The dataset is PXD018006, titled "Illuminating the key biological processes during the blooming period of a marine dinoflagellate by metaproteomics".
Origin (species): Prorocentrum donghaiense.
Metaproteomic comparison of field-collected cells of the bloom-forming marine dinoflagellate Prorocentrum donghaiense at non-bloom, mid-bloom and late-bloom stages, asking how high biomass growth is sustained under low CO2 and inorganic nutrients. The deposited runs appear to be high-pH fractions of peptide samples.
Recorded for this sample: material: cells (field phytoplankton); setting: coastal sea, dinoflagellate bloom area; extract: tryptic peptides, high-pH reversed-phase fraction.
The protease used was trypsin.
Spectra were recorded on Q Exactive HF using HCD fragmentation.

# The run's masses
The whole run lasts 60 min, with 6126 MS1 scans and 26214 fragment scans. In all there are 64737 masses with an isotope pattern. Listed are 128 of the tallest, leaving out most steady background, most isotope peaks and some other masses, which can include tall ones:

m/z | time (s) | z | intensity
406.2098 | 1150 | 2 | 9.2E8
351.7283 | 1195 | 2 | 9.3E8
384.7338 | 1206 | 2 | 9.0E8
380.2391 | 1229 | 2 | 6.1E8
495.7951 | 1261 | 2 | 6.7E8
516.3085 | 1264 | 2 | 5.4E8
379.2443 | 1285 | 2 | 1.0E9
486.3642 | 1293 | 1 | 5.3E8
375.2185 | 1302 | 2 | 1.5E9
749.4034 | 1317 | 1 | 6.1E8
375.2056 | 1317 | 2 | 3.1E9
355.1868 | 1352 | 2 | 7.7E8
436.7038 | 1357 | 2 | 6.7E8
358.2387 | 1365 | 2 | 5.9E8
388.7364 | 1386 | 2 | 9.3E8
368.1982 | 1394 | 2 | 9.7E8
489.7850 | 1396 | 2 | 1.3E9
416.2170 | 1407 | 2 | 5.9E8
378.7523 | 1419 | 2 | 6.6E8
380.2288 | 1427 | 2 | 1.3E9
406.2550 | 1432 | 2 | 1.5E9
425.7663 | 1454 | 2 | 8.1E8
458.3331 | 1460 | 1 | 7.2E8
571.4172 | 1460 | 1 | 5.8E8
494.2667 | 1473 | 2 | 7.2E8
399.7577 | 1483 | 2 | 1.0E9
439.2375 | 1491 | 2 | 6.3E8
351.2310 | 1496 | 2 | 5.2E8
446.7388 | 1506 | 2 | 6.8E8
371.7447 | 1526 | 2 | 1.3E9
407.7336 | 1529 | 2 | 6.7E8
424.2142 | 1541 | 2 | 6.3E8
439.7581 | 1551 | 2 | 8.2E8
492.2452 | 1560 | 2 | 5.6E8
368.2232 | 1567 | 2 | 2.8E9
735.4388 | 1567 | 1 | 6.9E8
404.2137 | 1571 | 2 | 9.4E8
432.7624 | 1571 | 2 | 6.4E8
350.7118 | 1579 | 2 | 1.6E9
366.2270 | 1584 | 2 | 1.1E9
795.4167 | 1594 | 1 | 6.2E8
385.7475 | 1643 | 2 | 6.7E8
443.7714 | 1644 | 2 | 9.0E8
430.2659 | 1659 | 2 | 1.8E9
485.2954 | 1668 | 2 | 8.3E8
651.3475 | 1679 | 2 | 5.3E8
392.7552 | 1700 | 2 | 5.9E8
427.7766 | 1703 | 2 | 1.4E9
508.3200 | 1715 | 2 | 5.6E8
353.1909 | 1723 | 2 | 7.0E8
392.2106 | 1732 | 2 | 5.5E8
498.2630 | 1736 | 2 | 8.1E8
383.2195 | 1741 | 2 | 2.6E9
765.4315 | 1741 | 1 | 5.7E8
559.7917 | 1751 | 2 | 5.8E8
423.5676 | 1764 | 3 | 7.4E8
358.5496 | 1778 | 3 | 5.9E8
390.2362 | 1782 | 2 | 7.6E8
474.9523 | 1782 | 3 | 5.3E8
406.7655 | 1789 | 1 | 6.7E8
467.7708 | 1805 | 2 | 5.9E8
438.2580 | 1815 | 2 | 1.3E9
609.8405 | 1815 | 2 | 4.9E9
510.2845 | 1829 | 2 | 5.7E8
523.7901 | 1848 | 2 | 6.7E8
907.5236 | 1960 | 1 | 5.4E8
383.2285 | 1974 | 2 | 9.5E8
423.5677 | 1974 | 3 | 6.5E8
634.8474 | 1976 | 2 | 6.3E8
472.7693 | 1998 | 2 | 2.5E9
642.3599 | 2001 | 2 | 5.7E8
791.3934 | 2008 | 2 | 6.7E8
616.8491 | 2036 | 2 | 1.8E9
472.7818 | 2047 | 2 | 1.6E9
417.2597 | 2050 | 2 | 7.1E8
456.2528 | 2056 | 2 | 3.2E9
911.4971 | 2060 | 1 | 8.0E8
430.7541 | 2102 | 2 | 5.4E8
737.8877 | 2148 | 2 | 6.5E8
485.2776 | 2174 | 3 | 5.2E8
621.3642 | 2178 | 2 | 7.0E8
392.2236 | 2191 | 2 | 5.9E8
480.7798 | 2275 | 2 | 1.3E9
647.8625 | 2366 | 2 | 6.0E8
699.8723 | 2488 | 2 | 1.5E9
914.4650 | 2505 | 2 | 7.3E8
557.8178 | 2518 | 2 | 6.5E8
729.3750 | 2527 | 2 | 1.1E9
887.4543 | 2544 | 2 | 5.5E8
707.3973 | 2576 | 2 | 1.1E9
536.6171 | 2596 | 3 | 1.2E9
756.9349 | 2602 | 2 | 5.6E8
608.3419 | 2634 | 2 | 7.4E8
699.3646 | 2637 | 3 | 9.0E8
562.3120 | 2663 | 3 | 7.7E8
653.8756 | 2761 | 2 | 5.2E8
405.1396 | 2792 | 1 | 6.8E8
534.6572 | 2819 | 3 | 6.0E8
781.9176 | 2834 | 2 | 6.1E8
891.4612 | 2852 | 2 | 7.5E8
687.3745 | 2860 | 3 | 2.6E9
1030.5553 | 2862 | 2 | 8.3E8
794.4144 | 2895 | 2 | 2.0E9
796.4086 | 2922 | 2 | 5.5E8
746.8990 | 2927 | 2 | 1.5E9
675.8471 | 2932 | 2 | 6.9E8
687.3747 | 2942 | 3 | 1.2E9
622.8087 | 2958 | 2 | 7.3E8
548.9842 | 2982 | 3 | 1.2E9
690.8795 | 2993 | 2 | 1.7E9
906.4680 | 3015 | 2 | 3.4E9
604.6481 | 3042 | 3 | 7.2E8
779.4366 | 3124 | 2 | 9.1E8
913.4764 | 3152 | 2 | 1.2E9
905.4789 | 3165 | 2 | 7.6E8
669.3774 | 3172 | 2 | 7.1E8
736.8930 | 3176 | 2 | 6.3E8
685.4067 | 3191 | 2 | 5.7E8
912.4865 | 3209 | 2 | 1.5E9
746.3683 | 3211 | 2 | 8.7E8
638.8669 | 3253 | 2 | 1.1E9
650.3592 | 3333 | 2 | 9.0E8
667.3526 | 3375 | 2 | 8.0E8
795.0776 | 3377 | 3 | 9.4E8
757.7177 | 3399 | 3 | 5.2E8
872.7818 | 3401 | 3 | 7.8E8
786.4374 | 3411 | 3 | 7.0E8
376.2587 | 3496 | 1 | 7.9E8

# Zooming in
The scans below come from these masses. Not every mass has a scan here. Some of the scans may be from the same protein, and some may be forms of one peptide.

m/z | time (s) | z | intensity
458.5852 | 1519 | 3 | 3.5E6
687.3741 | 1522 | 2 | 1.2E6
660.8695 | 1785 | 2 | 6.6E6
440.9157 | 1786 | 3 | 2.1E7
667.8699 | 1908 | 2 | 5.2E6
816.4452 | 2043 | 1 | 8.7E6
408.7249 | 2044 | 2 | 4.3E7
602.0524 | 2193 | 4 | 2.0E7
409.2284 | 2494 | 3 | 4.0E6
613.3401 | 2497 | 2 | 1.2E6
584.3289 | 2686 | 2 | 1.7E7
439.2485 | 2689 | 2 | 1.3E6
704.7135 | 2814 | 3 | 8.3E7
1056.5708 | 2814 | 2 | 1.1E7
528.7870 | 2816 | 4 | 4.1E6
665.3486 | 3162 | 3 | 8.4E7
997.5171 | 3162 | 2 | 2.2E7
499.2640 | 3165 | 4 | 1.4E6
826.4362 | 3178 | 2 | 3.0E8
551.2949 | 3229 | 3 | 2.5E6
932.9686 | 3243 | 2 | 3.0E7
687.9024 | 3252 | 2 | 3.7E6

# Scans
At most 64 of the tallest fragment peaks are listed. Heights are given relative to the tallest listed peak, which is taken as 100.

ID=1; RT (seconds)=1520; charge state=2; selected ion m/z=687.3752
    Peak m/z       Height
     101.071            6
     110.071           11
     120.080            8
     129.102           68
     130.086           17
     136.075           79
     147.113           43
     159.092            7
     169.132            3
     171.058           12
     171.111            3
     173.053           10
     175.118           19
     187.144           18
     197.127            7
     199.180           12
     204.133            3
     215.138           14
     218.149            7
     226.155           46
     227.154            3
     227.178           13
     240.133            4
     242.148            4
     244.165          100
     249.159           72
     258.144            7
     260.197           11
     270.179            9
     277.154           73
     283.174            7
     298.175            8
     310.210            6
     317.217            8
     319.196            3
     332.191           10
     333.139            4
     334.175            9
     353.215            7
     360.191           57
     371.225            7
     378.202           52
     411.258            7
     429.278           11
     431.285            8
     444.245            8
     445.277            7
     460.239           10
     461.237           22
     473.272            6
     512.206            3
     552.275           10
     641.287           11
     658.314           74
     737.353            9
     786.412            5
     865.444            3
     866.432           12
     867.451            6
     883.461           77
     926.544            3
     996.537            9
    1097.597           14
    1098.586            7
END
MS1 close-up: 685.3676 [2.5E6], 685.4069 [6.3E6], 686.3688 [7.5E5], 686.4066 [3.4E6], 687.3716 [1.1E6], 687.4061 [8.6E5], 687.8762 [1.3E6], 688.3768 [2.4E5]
Ranking:
#1 YLTLPKPNDNAK - 0.99
From: Uncharacterized protein (PCOR1329_LOCUS83085, A0ABN9YA23, Prorocentrum cordatum)
Assigned peaks:
136.075  imm Y
883.461  y8
658.314  y6
277.154  b2
249.159  a2
129.102  y1-18
360.191  b3-18
378.202  b3
226.155  internal-PK
147.113  y1
187.144  internal-LT-28
130.086  y1-17
215.138  internal-LT
1097.597  y10
866.432  y8-17
641.287  y6-17
332.191  y3
552.275  internal-PKPND
996.537  y9
197.127  internal-LT-18
218.149  y2
473.272  b4-18
786.412  y7
512.206  internal-PNDNA
865.444  y8-18

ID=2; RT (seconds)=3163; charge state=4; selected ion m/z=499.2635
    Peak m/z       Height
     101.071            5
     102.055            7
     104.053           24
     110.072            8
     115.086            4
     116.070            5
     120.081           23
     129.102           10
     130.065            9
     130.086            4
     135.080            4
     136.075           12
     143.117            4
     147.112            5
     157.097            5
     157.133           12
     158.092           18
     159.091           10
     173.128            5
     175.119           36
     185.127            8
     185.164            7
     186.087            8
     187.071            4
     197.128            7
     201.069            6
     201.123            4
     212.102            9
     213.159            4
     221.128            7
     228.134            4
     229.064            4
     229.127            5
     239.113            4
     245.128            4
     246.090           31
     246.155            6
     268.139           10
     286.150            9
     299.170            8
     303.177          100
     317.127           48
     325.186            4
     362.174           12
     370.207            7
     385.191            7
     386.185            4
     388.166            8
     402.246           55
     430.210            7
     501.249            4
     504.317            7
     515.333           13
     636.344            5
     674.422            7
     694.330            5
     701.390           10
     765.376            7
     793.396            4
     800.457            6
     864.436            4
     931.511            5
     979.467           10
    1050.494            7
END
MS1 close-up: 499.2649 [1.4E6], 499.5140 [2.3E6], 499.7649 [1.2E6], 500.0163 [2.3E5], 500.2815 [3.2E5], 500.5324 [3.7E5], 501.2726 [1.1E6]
Ranking:
#1 MNAIAPNLTHMVGELVGAR - 0.99
From: Nop domain-containing protein (PCOR1329_LOCUS70477, A0ABN9WY98, Prorocentrum cordatum)
Assigned peaks:
303.177  y3
402.246  y4
317.127  b3
175.119  y1
246.090  b2
104.053  imm M
158.092  y1-17
515.333  y5
157.133  internal-AI-28
129.102  internal-VG-28
701.390  y7
212.102  internal-PN
286.150  y3-17
110.072  imm H
186.087  internal-NA
185.127  internal-AI
299.170  internal-NAI
102.055  imm E
370.207  internal-NAIA
430.210  b4
185.164  internal-LV-28
246.155  y2
800.457  y8
931.511  y9
157.097  internal-VG
694.330  b7-18
229.127  y2-17
187.071  internal-GE
228.134  internal-NL
501.249  b5
239.113  internal-TH
213.159  internal-LV
229.064  b2-17
325.186  internal-PNL

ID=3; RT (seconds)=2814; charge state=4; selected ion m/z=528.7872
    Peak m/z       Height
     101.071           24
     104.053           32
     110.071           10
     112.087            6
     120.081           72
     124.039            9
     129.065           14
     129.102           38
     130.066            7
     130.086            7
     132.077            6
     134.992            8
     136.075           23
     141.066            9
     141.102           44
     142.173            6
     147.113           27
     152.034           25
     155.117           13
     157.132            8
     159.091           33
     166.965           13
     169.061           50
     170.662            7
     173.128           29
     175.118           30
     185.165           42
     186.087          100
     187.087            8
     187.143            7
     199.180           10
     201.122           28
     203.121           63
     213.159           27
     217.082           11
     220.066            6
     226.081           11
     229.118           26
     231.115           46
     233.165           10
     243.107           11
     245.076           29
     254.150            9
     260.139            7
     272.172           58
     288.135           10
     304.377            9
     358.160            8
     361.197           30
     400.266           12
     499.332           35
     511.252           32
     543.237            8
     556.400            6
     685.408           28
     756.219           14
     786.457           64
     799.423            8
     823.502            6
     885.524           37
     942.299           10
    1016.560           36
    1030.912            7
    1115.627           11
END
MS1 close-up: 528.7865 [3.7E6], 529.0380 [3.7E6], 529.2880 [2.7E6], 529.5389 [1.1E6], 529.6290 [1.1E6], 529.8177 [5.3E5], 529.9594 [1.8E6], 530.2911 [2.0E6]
Ranking:
#1 GQIDEVNQIVMVTWVKPR - 0.99
From: PCI domain-containing protein (PCOR1329_LOCUS26558, A0ABN9S512, Prorocentrum cordatum)
Assigned peaks:
186.087  b2
786.457  y6
272.172  y2
169.061  b2-17
885.524  y7
1016.560  y8
499.332  y4
159.091  imm W
104.053  imm M
175.118  y1
685.408  y5
101.071  imm Q
400.266  y3
1115.627  y9
358.160  internal-IDE
543.237  b5
112.087  imm R-17

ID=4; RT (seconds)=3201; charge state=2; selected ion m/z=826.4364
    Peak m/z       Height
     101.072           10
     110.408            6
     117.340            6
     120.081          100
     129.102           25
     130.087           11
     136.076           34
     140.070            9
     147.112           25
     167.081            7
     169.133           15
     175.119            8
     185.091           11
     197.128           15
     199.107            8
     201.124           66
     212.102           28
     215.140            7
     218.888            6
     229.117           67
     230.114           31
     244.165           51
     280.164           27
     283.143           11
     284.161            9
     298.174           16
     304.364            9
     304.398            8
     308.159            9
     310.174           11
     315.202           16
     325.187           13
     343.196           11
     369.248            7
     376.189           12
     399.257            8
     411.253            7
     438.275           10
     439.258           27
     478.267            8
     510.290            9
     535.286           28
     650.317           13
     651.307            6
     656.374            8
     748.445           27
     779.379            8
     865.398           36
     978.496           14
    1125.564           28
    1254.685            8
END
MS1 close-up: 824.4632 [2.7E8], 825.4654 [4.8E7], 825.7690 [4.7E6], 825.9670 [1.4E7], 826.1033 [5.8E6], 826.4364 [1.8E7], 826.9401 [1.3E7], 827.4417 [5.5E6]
Ranking:
#1 QTLLAFLSGADGYAPK - 0.99
From: Uncharacterized protein (PCOR1329_LOCUS36283, A0ABN9T7B2, Prorocentrum cordatum)
Assigned peaks:
120.081  imm F
201.124  internal-LS
244.165  y2
865.398  y9
136.076  imm Y
230.114  b2
535.286  y5
1125.564  y11
212.102  b2-18
439.258  b4-17
129.102  y1-18
147.112  y1
298.174  y3-17
315.202  y3
197.128  internal-TL-18
978.496  y10
325.187  b3-18
650.317  y6
343.196  b3
130.087  y1-17
438.275  b4-18
101.072  a1
510.290  b5-17
478.267  y4
399.257  internal-TLLA
656.374  b6-18
215.140  internal-TL

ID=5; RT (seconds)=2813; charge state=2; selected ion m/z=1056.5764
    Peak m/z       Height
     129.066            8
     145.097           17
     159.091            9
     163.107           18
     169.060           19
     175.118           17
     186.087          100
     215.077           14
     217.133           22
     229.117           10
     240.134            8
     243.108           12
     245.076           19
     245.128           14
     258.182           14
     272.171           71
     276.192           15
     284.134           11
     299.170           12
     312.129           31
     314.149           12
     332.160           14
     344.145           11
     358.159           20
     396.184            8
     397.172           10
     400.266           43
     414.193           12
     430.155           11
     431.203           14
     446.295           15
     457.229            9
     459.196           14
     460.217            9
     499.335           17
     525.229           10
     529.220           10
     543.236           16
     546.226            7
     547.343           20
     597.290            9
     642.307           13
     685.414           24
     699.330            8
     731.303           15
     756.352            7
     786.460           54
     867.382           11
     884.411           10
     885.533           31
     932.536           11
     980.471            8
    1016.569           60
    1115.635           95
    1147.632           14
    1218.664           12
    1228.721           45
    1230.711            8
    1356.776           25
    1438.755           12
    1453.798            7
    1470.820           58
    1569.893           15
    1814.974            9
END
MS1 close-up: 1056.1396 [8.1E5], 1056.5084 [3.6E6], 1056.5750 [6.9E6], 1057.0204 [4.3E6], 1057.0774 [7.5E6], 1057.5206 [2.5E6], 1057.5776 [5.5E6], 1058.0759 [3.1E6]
The same neutral mass as scan 3, at another charge and at about the same time. Recurring here: scan 3's y2, y3, y4, y5, y6, y7, y8 and y9.
Ranking:
#1 GQIDEVNQIVMVTWVKPR - 0.90
From: PCI domain-containing protein (PCOR1329_LOCUS26558, A0ABN9S512, Prorocentrum cordatum)
Assigned peaks:
186.087  b2
1115.635  y9
272.171  y2
1016.569  y8
1470.820  y12
786.460  y6
1228.721  y10
400.266  y3
885.533  y7
1356.776  y11
685.414  y5
358.159  internal-IDE
169.060  b2-17
245.076  internal-DE
175.118  y1
499.335  y4
543.236  b5
1569.893  y13
642.307  b6
414.193  b4
243.108  internal-NQ
299.170  b3
344.145  internal-DEV
867.382  b8-17
229.117  internal-ID
884.411  b8
397.172  b4-17
525.229  b5-18
159.091  imm W
457.229  internal-IDEV
980.471  b9-17
396.184  b4-18
1453.798  y12-17
756.352  b7

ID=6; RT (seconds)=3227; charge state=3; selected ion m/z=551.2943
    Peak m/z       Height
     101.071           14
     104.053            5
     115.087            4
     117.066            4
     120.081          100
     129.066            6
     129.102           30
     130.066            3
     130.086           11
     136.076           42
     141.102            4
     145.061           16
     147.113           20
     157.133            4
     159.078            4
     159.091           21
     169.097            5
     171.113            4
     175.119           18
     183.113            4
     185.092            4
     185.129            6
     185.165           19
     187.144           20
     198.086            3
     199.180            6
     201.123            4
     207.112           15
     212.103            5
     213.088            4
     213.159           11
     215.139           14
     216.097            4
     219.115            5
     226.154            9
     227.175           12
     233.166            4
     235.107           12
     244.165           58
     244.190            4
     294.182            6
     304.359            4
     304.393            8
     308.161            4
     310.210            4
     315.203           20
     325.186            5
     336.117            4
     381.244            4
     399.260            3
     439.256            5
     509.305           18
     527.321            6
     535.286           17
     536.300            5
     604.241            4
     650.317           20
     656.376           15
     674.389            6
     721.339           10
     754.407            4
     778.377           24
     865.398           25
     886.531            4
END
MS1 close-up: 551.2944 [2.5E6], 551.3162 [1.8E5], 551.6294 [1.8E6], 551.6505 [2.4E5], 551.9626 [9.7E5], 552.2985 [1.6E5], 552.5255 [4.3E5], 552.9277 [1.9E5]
Same neutral mass as scan 4, in a different charge state and at about the same time. Recurring here: scan 4's y1, y2, y3, y5, y6 and y9.
Ranking:
#1 QTLLAFLSGADGYAPK - 0.99
From: Uncharacterized protein (PCOR1329_LOCUS36283, A0ABN9T7B2, Prorocentrum cordatum)
Assigned peaks:
120.081  imm F
244.165  y2
136.076  imm Y
129.102  y1-18
865.398  y9
778.377  y8
650.317  y6
187.144  internal-TL-28
315.203  y3
147.113  y1
509.305  b5-18
535.286  y5
145.061  internal-SG
656.376  b6-18
207.112  internal-YA-28
215.139  internal-TL
101.071  a1
235.107  internal-YA
227.175  internal-LL
130.086  y1-17
721.339  y7
226.154  y2-18
527.321  b5
674.389  b6
185.129  internal-LA
129.066  internal-GA
199.180  internal-LL-28
169.097  internal-AP
325.186  b3-18
439.256  b4-17
212.103  b2-18
183.113  internal-LS-18
157.133  internal-LA-28
117.066  internal-SG-28
141.102  internal-AP-28
213.088  b2-17
216.097  internal-SGA
201.123  internal-LS
336.117  internal-DGY
399.260  internal-TLLA
198.086  internal-SGA-18

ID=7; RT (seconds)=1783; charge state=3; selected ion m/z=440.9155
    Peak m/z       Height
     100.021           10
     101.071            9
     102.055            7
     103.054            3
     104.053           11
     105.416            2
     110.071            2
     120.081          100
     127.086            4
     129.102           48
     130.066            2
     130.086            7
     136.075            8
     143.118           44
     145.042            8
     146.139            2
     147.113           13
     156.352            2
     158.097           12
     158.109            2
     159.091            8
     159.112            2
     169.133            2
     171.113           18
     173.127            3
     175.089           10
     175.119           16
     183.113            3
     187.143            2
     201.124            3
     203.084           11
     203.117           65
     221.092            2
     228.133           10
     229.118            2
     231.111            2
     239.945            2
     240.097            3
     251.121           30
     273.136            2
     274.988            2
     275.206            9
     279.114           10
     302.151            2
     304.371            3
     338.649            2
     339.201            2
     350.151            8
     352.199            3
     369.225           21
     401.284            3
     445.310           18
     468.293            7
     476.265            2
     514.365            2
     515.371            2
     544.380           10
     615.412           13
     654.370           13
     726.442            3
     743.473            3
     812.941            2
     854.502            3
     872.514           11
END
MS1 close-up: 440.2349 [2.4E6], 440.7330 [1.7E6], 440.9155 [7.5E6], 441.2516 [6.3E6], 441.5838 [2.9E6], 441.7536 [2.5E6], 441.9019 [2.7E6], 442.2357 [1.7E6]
Ranking:
#1 FMAVEQAVGLKK - 0.99
From: Solute-binding protein family 3/N-terminal domain-containing protein (PCOR1329_LOCUS68532, A0ABN9WNE2, Prorocentrum cordatum)
Assigned peaks:
120.081  imm F
129.102  y1-18
251.121  a2
445.310  y4
147.113  y1
615.412  y6
872.514  y8
104.053  imm M
228.133  internal-AVG
544.380  y5
279.114  b2
275.206  y2
101.071  imm Q
350.151  b3
130.086  y1-17
102.055  imm E
854.502  y8-18
743.473  y7
726.442  y7-17
302.151  internal-MAV

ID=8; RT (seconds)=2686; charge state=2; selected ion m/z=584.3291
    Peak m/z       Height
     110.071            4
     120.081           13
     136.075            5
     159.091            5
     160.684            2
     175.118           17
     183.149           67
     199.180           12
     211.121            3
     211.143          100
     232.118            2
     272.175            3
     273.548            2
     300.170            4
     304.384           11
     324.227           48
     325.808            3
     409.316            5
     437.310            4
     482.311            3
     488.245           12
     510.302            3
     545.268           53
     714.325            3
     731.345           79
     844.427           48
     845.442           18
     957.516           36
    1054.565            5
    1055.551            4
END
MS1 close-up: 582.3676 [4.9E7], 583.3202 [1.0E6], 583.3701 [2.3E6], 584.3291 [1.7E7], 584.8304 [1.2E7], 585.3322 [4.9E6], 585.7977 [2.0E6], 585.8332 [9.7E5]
Ranking: no peptide assigned

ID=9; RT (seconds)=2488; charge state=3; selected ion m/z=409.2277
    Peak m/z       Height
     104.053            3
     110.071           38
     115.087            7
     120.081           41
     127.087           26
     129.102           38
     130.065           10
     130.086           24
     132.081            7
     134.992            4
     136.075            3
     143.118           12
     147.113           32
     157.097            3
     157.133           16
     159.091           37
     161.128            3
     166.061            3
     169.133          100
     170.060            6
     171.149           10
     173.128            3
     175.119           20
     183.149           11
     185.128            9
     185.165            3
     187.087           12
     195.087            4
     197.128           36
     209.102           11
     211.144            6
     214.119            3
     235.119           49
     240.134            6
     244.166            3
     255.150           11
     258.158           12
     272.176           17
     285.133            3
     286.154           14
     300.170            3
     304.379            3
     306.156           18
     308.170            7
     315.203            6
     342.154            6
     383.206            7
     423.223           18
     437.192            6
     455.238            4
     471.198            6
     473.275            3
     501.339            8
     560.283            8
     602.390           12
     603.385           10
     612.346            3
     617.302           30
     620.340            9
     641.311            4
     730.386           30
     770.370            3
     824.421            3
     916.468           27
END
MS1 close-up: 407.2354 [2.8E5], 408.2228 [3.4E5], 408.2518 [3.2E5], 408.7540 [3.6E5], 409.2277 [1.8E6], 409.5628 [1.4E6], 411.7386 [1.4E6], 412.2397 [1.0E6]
Ranking:
#1 LPVWLGHFEK - 0.99
From: Calmodulin (PCOR1329_LOCUS68173, A0ABN9WNJ5, Prorocentrum cordatum)
Assigned peaks:
120.081  imm F
110.071  imm H
129.102  y1-18
159.091  imm W
147.113  y1
617.302  y5
730.386  y6
916.468  y7
130.086  y1-17
423.223  y3
183.149  a2
560.283  y4
308.170  internal-LGH
383.206  internal-PVW
211.144  b2
342.154  internal-GHF
471.198  internal-GHFE
455.238  internal-LGHF

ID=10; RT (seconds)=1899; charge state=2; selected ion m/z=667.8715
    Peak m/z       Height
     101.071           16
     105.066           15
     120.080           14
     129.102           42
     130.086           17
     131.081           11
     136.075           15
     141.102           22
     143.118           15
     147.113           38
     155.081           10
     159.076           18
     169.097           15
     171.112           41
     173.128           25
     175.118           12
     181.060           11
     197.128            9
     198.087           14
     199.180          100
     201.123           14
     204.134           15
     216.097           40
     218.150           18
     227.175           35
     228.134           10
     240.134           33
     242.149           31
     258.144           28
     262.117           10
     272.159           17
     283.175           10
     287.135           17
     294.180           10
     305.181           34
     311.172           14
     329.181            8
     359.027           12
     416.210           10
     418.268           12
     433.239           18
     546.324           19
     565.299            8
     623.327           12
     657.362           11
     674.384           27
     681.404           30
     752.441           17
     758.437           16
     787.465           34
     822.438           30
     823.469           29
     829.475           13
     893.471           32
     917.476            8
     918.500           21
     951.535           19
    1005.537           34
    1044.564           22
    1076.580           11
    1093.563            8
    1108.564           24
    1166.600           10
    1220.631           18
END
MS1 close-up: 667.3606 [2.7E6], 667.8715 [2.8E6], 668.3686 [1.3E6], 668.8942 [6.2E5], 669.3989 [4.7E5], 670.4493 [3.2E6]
Ranking:
#1 LISQAGSLM[Oxidation]SLAK - 0.99
From: Nop domain-containing protein (PCOR1329_LOCUS70477, A0ABN9WY98, Prorocentrum cordatum)
Assigned peaks:
199.180  a2
129.102  y1-18
216.097  internal-AGS
147.113  y1
227.175  b2
240.134  internal-GSL-18
893.471  y9
822.438  y8
258.144  internal-GSL
1108.564  y11
1044.564  y11-64
218.150  y2
272.159  internal-SLA
287.135  internal-SQA
130.086  y1-17
101.071  imm Q
758.437  y8-64
201.123  y2-17
311.172  internal-ISQ-18
198.087  internal-AGS-18
829.475  y9-64
418.268  y4
657.362  b7
917.476  b9
565.299  y5
329.181  internal-ISQ

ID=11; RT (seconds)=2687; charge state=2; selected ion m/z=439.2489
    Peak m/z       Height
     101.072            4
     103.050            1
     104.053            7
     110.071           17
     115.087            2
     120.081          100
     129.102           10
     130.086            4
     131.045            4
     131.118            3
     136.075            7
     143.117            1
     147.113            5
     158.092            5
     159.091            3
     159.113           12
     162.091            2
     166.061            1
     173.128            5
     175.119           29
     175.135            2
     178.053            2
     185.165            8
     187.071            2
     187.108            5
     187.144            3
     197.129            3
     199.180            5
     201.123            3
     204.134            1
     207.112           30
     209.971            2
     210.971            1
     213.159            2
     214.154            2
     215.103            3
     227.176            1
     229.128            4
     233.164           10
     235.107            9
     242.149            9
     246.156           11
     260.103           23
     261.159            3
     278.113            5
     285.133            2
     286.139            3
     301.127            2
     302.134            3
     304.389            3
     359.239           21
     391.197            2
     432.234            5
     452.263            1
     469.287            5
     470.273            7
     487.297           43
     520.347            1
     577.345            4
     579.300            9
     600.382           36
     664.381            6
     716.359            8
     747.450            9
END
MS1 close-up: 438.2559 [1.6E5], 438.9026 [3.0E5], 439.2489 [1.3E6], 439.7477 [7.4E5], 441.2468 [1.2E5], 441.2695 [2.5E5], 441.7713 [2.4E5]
Ranking:
#1 [Carbamyl]-SFLQIAR - 0.85
From: a variant or close relative of 60S ribosomal protein L38 (PMIC02512_LOCUS3965, A0A7S2TF01, Prorocentrum micans)
Assigned peaks:
120.081  imm F
487.297  y4
600.382  y5
175.119  y1
260.103  b2-18
359.239  y3
246.156  y2
233.164  internal-FL-28
242.149  internal-LQ
747.450  y6
470.273  y4-17
469.287  y4-18
158.092  y1-17
278.113  b2
229.128  y2-17
101.072  imm Q
131.045  b1
261.159  internal-FL
391.197  b3
214.154  internal-LQ-28
103.050  a1

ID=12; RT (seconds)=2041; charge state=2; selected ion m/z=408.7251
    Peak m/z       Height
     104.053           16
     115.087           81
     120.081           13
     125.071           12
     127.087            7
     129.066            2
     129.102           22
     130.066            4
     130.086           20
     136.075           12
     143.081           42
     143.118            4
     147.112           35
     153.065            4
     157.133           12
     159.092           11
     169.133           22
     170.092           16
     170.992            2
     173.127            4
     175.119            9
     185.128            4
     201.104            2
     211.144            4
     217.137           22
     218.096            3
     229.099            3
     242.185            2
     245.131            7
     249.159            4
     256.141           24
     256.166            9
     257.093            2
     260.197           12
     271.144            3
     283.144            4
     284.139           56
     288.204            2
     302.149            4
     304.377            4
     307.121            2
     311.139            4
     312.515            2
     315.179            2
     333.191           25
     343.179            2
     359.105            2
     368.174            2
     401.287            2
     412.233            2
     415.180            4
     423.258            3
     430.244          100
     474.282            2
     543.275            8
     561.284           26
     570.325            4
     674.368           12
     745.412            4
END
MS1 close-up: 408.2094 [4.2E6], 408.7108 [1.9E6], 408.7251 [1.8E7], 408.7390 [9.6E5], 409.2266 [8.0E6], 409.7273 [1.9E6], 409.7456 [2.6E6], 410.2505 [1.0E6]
Ranking:
#1 AALMPWK - 0.95
From: ATP-dependent Clp protease proteolytic subunit (PCOR1329_LOCUS56612, A0ABN9VEF0, Prorocentrum cordatum)
Assigned peaks:
430.244  y3
115.087  a2
284.139  internal-PW
143.081  b2
147.112  y1
561.284  y4
333.191  y2
129.102  y1-18
217.137  internal-LM-28
130.086  y1-17
104.053  imm M
157.133  internal-AL-28
674.368  y5
125.071  b2-18
159.092  imm W
256.166  b3
543.275  y4-18
245.131  internal-LM
185.128  internal-AL
745.412  y6
415.180  internal-MPW
229.099  internal-MP
201.104  internal-MP-28
315.179  y2-18
412.233  y3-18

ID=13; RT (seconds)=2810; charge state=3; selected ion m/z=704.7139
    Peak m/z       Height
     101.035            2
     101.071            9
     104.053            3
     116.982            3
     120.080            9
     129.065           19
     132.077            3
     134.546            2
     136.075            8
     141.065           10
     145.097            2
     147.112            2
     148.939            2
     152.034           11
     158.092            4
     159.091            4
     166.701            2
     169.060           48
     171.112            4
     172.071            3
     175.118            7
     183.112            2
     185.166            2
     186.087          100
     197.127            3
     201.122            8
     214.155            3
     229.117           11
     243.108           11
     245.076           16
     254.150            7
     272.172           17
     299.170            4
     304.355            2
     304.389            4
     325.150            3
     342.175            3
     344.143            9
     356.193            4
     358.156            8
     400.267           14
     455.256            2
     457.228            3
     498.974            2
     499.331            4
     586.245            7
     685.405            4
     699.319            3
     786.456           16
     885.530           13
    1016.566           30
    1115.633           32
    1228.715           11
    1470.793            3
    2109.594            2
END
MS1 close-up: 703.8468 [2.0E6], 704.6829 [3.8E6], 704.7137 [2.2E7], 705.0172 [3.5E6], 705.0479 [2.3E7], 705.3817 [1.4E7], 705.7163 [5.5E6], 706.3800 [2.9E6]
The same neutral mass as scan 3, in a different charge state and at about the same time. Shared peaks include scan 3's y2, y3, y4, y5, y6, y7, y8 and y9.
Ranking:
#1 GQIDEVNQIVMVTWVKPR - 0.99
From: PCI domain-containing protein (PCOR1329_LOCUS26558, A0ABN9S512, Prorocentrum cordatum)
Assigned peaks:
186.087  b2
169.060  b2-17
1115.633  y9
1016.566  y8
272.172  y2
245.076  internal-DE
786.456  y6
400.267  y3
885.530  y7
1228.715  y10
229.117  internal-ID
243.108  internal-NQ
344.143  internal-DEV
101.071  imm Q
201.122  internal-VT
358.156  internal-IDE
175.118  y1
356.193  internal-NQI
299.170  b3
499.331  y4
685.405  y5
159.091  imm W
158.092  a2
104.053  imm M
342.175  internal-VNQ
457.228  internal-IDEV
183.112  internal-VT-18
455.256  internal-VNQI

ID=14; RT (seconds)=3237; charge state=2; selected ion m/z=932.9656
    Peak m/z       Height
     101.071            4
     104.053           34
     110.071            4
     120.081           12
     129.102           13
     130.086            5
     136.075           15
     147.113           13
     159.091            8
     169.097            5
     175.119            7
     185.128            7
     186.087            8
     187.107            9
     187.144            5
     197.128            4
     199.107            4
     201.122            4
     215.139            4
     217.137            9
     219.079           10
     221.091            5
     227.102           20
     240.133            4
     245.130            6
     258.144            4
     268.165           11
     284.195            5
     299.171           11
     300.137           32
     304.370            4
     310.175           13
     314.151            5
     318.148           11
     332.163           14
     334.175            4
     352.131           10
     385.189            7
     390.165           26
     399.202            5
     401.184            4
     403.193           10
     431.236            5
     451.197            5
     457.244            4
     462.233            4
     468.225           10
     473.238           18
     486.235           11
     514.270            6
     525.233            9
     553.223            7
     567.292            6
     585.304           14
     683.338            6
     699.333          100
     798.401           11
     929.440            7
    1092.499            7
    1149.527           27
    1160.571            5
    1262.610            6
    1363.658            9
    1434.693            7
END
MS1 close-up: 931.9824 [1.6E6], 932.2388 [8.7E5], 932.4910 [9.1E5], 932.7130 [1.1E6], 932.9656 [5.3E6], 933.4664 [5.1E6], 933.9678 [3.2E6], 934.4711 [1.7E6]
Ranking:
#1 VSMLATIGYMVPEYYK - 0.75
Assigned peaks:
699.333  y5
104.053  imm M
300.137  b3-18
1149.527  y9
390.165  internal-PEY
227.102  internal-PE
473.238  y3
136.075  imm Y
332.163  internal-SML
585.304  b6-18
129.102  y1-18
310.175  y2
147.113  y1
798.401  y6
318.148  b3
219.079  internal-SM
352.131  internal-GYM
187.107  b2
1363.658  y11
217.137  internal-ML-28
929.440  y7
1092.499  y8
185.128  internal-LA
1434.693  y12
1262.610  y10
245.130  internal-ML
130.086  y1-17
431.236  b4
451.197  internal-GYMV
187.144  internal-TI-28
314.151  internal-SML-18
169.097  b2-18
221.091  internal-GY
334.175  internal-IGY
199.107  internal-PE-28
197.128  internal-VP
215.139  internal-TI

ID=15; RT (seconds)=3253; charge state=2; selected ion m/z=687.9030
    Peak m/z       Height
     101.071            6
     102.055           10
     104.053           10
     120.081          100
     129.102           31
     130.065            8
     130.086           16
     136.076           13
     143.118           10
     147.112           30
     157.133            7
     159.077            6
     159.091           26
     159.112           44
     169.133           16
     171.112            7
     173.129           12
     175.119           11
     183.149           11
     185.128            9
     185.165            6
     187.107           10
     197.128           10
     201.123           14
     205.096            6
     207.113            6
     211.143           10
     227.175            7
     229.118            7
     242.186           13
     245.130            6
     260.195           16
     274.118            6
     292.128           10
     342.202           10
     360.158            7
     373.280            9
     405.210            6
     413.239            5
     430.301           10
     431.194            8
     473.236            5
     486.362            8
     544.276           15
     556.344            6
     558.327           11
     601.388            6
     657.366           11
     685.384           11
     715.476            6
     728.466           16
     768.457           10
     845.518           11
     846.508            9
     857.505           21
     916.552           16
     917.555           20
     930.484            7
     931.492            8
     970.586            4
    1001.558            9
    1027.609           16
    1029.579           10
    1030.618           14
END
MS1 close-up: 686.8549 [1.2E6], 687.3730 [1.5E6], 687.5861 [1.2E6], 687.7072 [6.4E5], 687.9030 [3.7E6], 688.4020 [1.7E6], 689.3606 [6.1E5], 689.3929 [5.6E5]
Ranking:
#1 LSFGIEGLQGLLK - 0.99
From: S1 motif domain-containing protein (PCOR1329_LOCUS47671, A0ABN9UDR0, Prorocentrum cordatum)
Assigned peaks:
120.081  imm F
129.102  y1-18
147.112  y1
857.505  y8
260.195  y2
1027.609  y10
728.466  y7
130.086  y1-17
201.123  b2
242.186  y2-18
173.129  a2
102.055  imm E
292.128  internal-SFG
430.301  y4
373.280  y3
101.071  imm Q
405.210  b4
274.118  internal-SFG-18
413.239  internal-IEGL
970.586  y9

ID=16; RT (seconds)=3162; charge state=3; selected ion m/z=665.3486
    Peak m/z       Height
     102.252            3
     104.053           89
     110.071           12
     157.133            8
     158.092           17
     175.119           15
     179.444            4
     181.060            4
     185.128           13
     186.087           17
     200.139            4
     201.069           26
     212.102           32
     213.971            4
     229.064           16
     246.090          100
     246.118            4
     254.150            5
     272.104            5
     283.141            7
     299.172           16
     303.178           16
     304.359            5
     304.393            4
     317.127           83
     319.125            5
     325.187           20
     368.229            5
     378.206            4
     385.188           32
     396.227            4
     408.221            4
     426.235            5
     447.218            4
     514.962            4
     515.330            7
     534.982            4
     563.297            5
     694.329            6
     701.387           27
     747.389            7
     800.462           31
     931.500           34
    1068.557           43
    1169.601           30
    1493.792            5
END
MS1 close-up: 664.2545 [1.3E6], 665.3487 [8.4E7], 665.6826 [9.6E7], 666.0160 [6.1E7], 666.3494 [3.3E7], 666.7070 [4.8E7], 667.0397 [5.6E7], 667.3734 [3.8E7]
The same neutral mass as scan 2, in a different charge state and at about the same time. The peaks in common include scan 2's b2, b3, y1, y3, y5, y7, y8 and y9.
Ranking:
#1 MNAIAPNLTHMVGELVGAR - 0.99
From: Nop domain-containing protein (PCOR1329_LOCUS70477, A0ABN9WY98, Prorocentrum cordatum)
Assigned peaks:
246.090  b2
104.053  imm M
317.127  b3
1068.557  y10
931.500  y9
212.102  internal-PN
800.462  y8
1169.601  y11
701.387  y7
325.187  internal-PNL
186.087  internal-NA
158.092  y1-17
229.064  b2-17
303.178  y3
299.172  internal-NAI
175.119  y1
185.128  internal-AI
110.071  imm H
157.133  internal-AI-28
283.141  internal-APN
747.389  y14(2+)
515.330  y5
694.329  b7-18
426.235  internal-PNLT
1493.792  y14

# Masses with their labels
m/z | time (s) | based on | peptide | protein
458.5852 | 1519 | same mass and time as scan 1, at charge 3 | YLTLPKPNDNAK | Uncharacterized protein (A0ABN9YA23)
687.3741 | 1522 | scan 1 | YLTLPKPNDNAK | Uncharacterized protein (A0ABN9YA23)
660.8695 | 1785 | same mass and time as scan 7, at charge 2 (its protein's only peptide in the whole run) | FMAVEQAVGLKK | Solute-binding protein family 3/N-terminal domain-containing protein (A0ABN9WNE2) (rests on one peptide)
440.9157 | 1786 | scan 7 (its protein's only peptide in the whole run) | FMAVEQAVGLKK | Solute-binding protein family 3/N-terminal domain-containing protein (A0ABN9WNE2) (rests on one peptide)
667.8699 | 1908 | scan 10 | LISQAGSLM[Oxidation]SLAK | Nop domain-containing protein (A0ABN9WY98)
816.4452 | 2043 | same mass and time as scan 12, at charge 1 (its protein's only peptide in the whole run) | AALMPWK | ATP-dependent Clp protease proteolytic subunit (A0ABN9VEF0) (rests on one peptide)
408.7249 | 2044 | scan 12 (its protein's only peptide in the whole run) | AALMPWK | ATP-dependent Clp protease proteolytic subunit (A0ABN9VEF0) (rests on one peptide)
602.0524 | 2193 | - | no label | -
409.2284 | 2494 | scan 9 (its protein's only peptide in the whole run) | LPVWLGHFEK | Calmodulin (A0ABN9WNJ5) (rests on one peptide)
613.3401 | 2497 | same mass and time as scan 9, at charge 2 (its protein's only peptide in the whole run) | LPVWLGHFEK | Calmodulin (A0ABN9WNJ5) (rests on one peptide)
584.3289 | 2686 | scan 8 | no label | -
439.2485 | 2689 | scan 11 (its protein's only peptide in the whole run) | [Carbamyl]-SFLQIAR | a variant or close relative of 60S ribosomal protein L38 (A0A7S2TF01) (rests on one peptide)
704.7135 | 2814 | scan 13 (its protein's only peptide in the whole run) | GQIDEVNQIVMVTWVKPR | PCI domain-containing protein (A0ABN9S512) (rests on one peptide)
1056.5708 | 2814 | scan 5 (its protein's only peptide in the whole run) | GQIDEVNQIVMVTWVKPR | PCI domain-containing protein (A0ABN9S512) (rests on one peptide)
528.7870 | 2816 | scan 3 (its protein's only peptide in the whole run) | GQIDEVNQIVMVTWVKPR | PCI domain-containing protein (A0ABN9S512) (rests on one peptide)
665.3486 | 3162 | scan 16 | MNAIAPNLTHMVGELVGAR | Nop domain-containing protein (A0ABN9WY98)
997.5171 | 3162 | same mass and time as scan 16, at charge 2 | MNAIAPNLTHMVGELVGAR | Nop domain-containing protein (A0ABN9WY98)
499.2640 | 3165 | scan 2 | MNAIAPNLTHMVGELVGAR | Nop domain-containing protein (A0ABN9WY98)
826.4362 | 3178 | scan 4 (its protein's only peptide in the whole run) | QTLLAFLSGADGYAPK | Uncharacterized protein (A0ABN9T7B2) (rests on one peptide)
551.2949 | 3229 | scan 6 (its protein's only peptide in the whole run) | QTLLAFLSGADGYAPK | Uncharacterized protein (A0ABN9T7B2) (rests on one peptide)
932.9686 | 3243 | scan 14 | VSMLATIGYMVPEYYK (uncertain) | -
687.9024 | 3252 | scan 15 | LSFGIEGLQGLLK | S1 motif domain-containing protein (A0ABN9UDR0)

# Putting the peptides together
- Scans 2, 10 and 16: 2 peptides of Nop domain-containing protein (PCOR1329_LOCUS70477, A0ABN9WY98, Prorocentrum cordatum). These scans cover residues 282-313 of its 461 residues.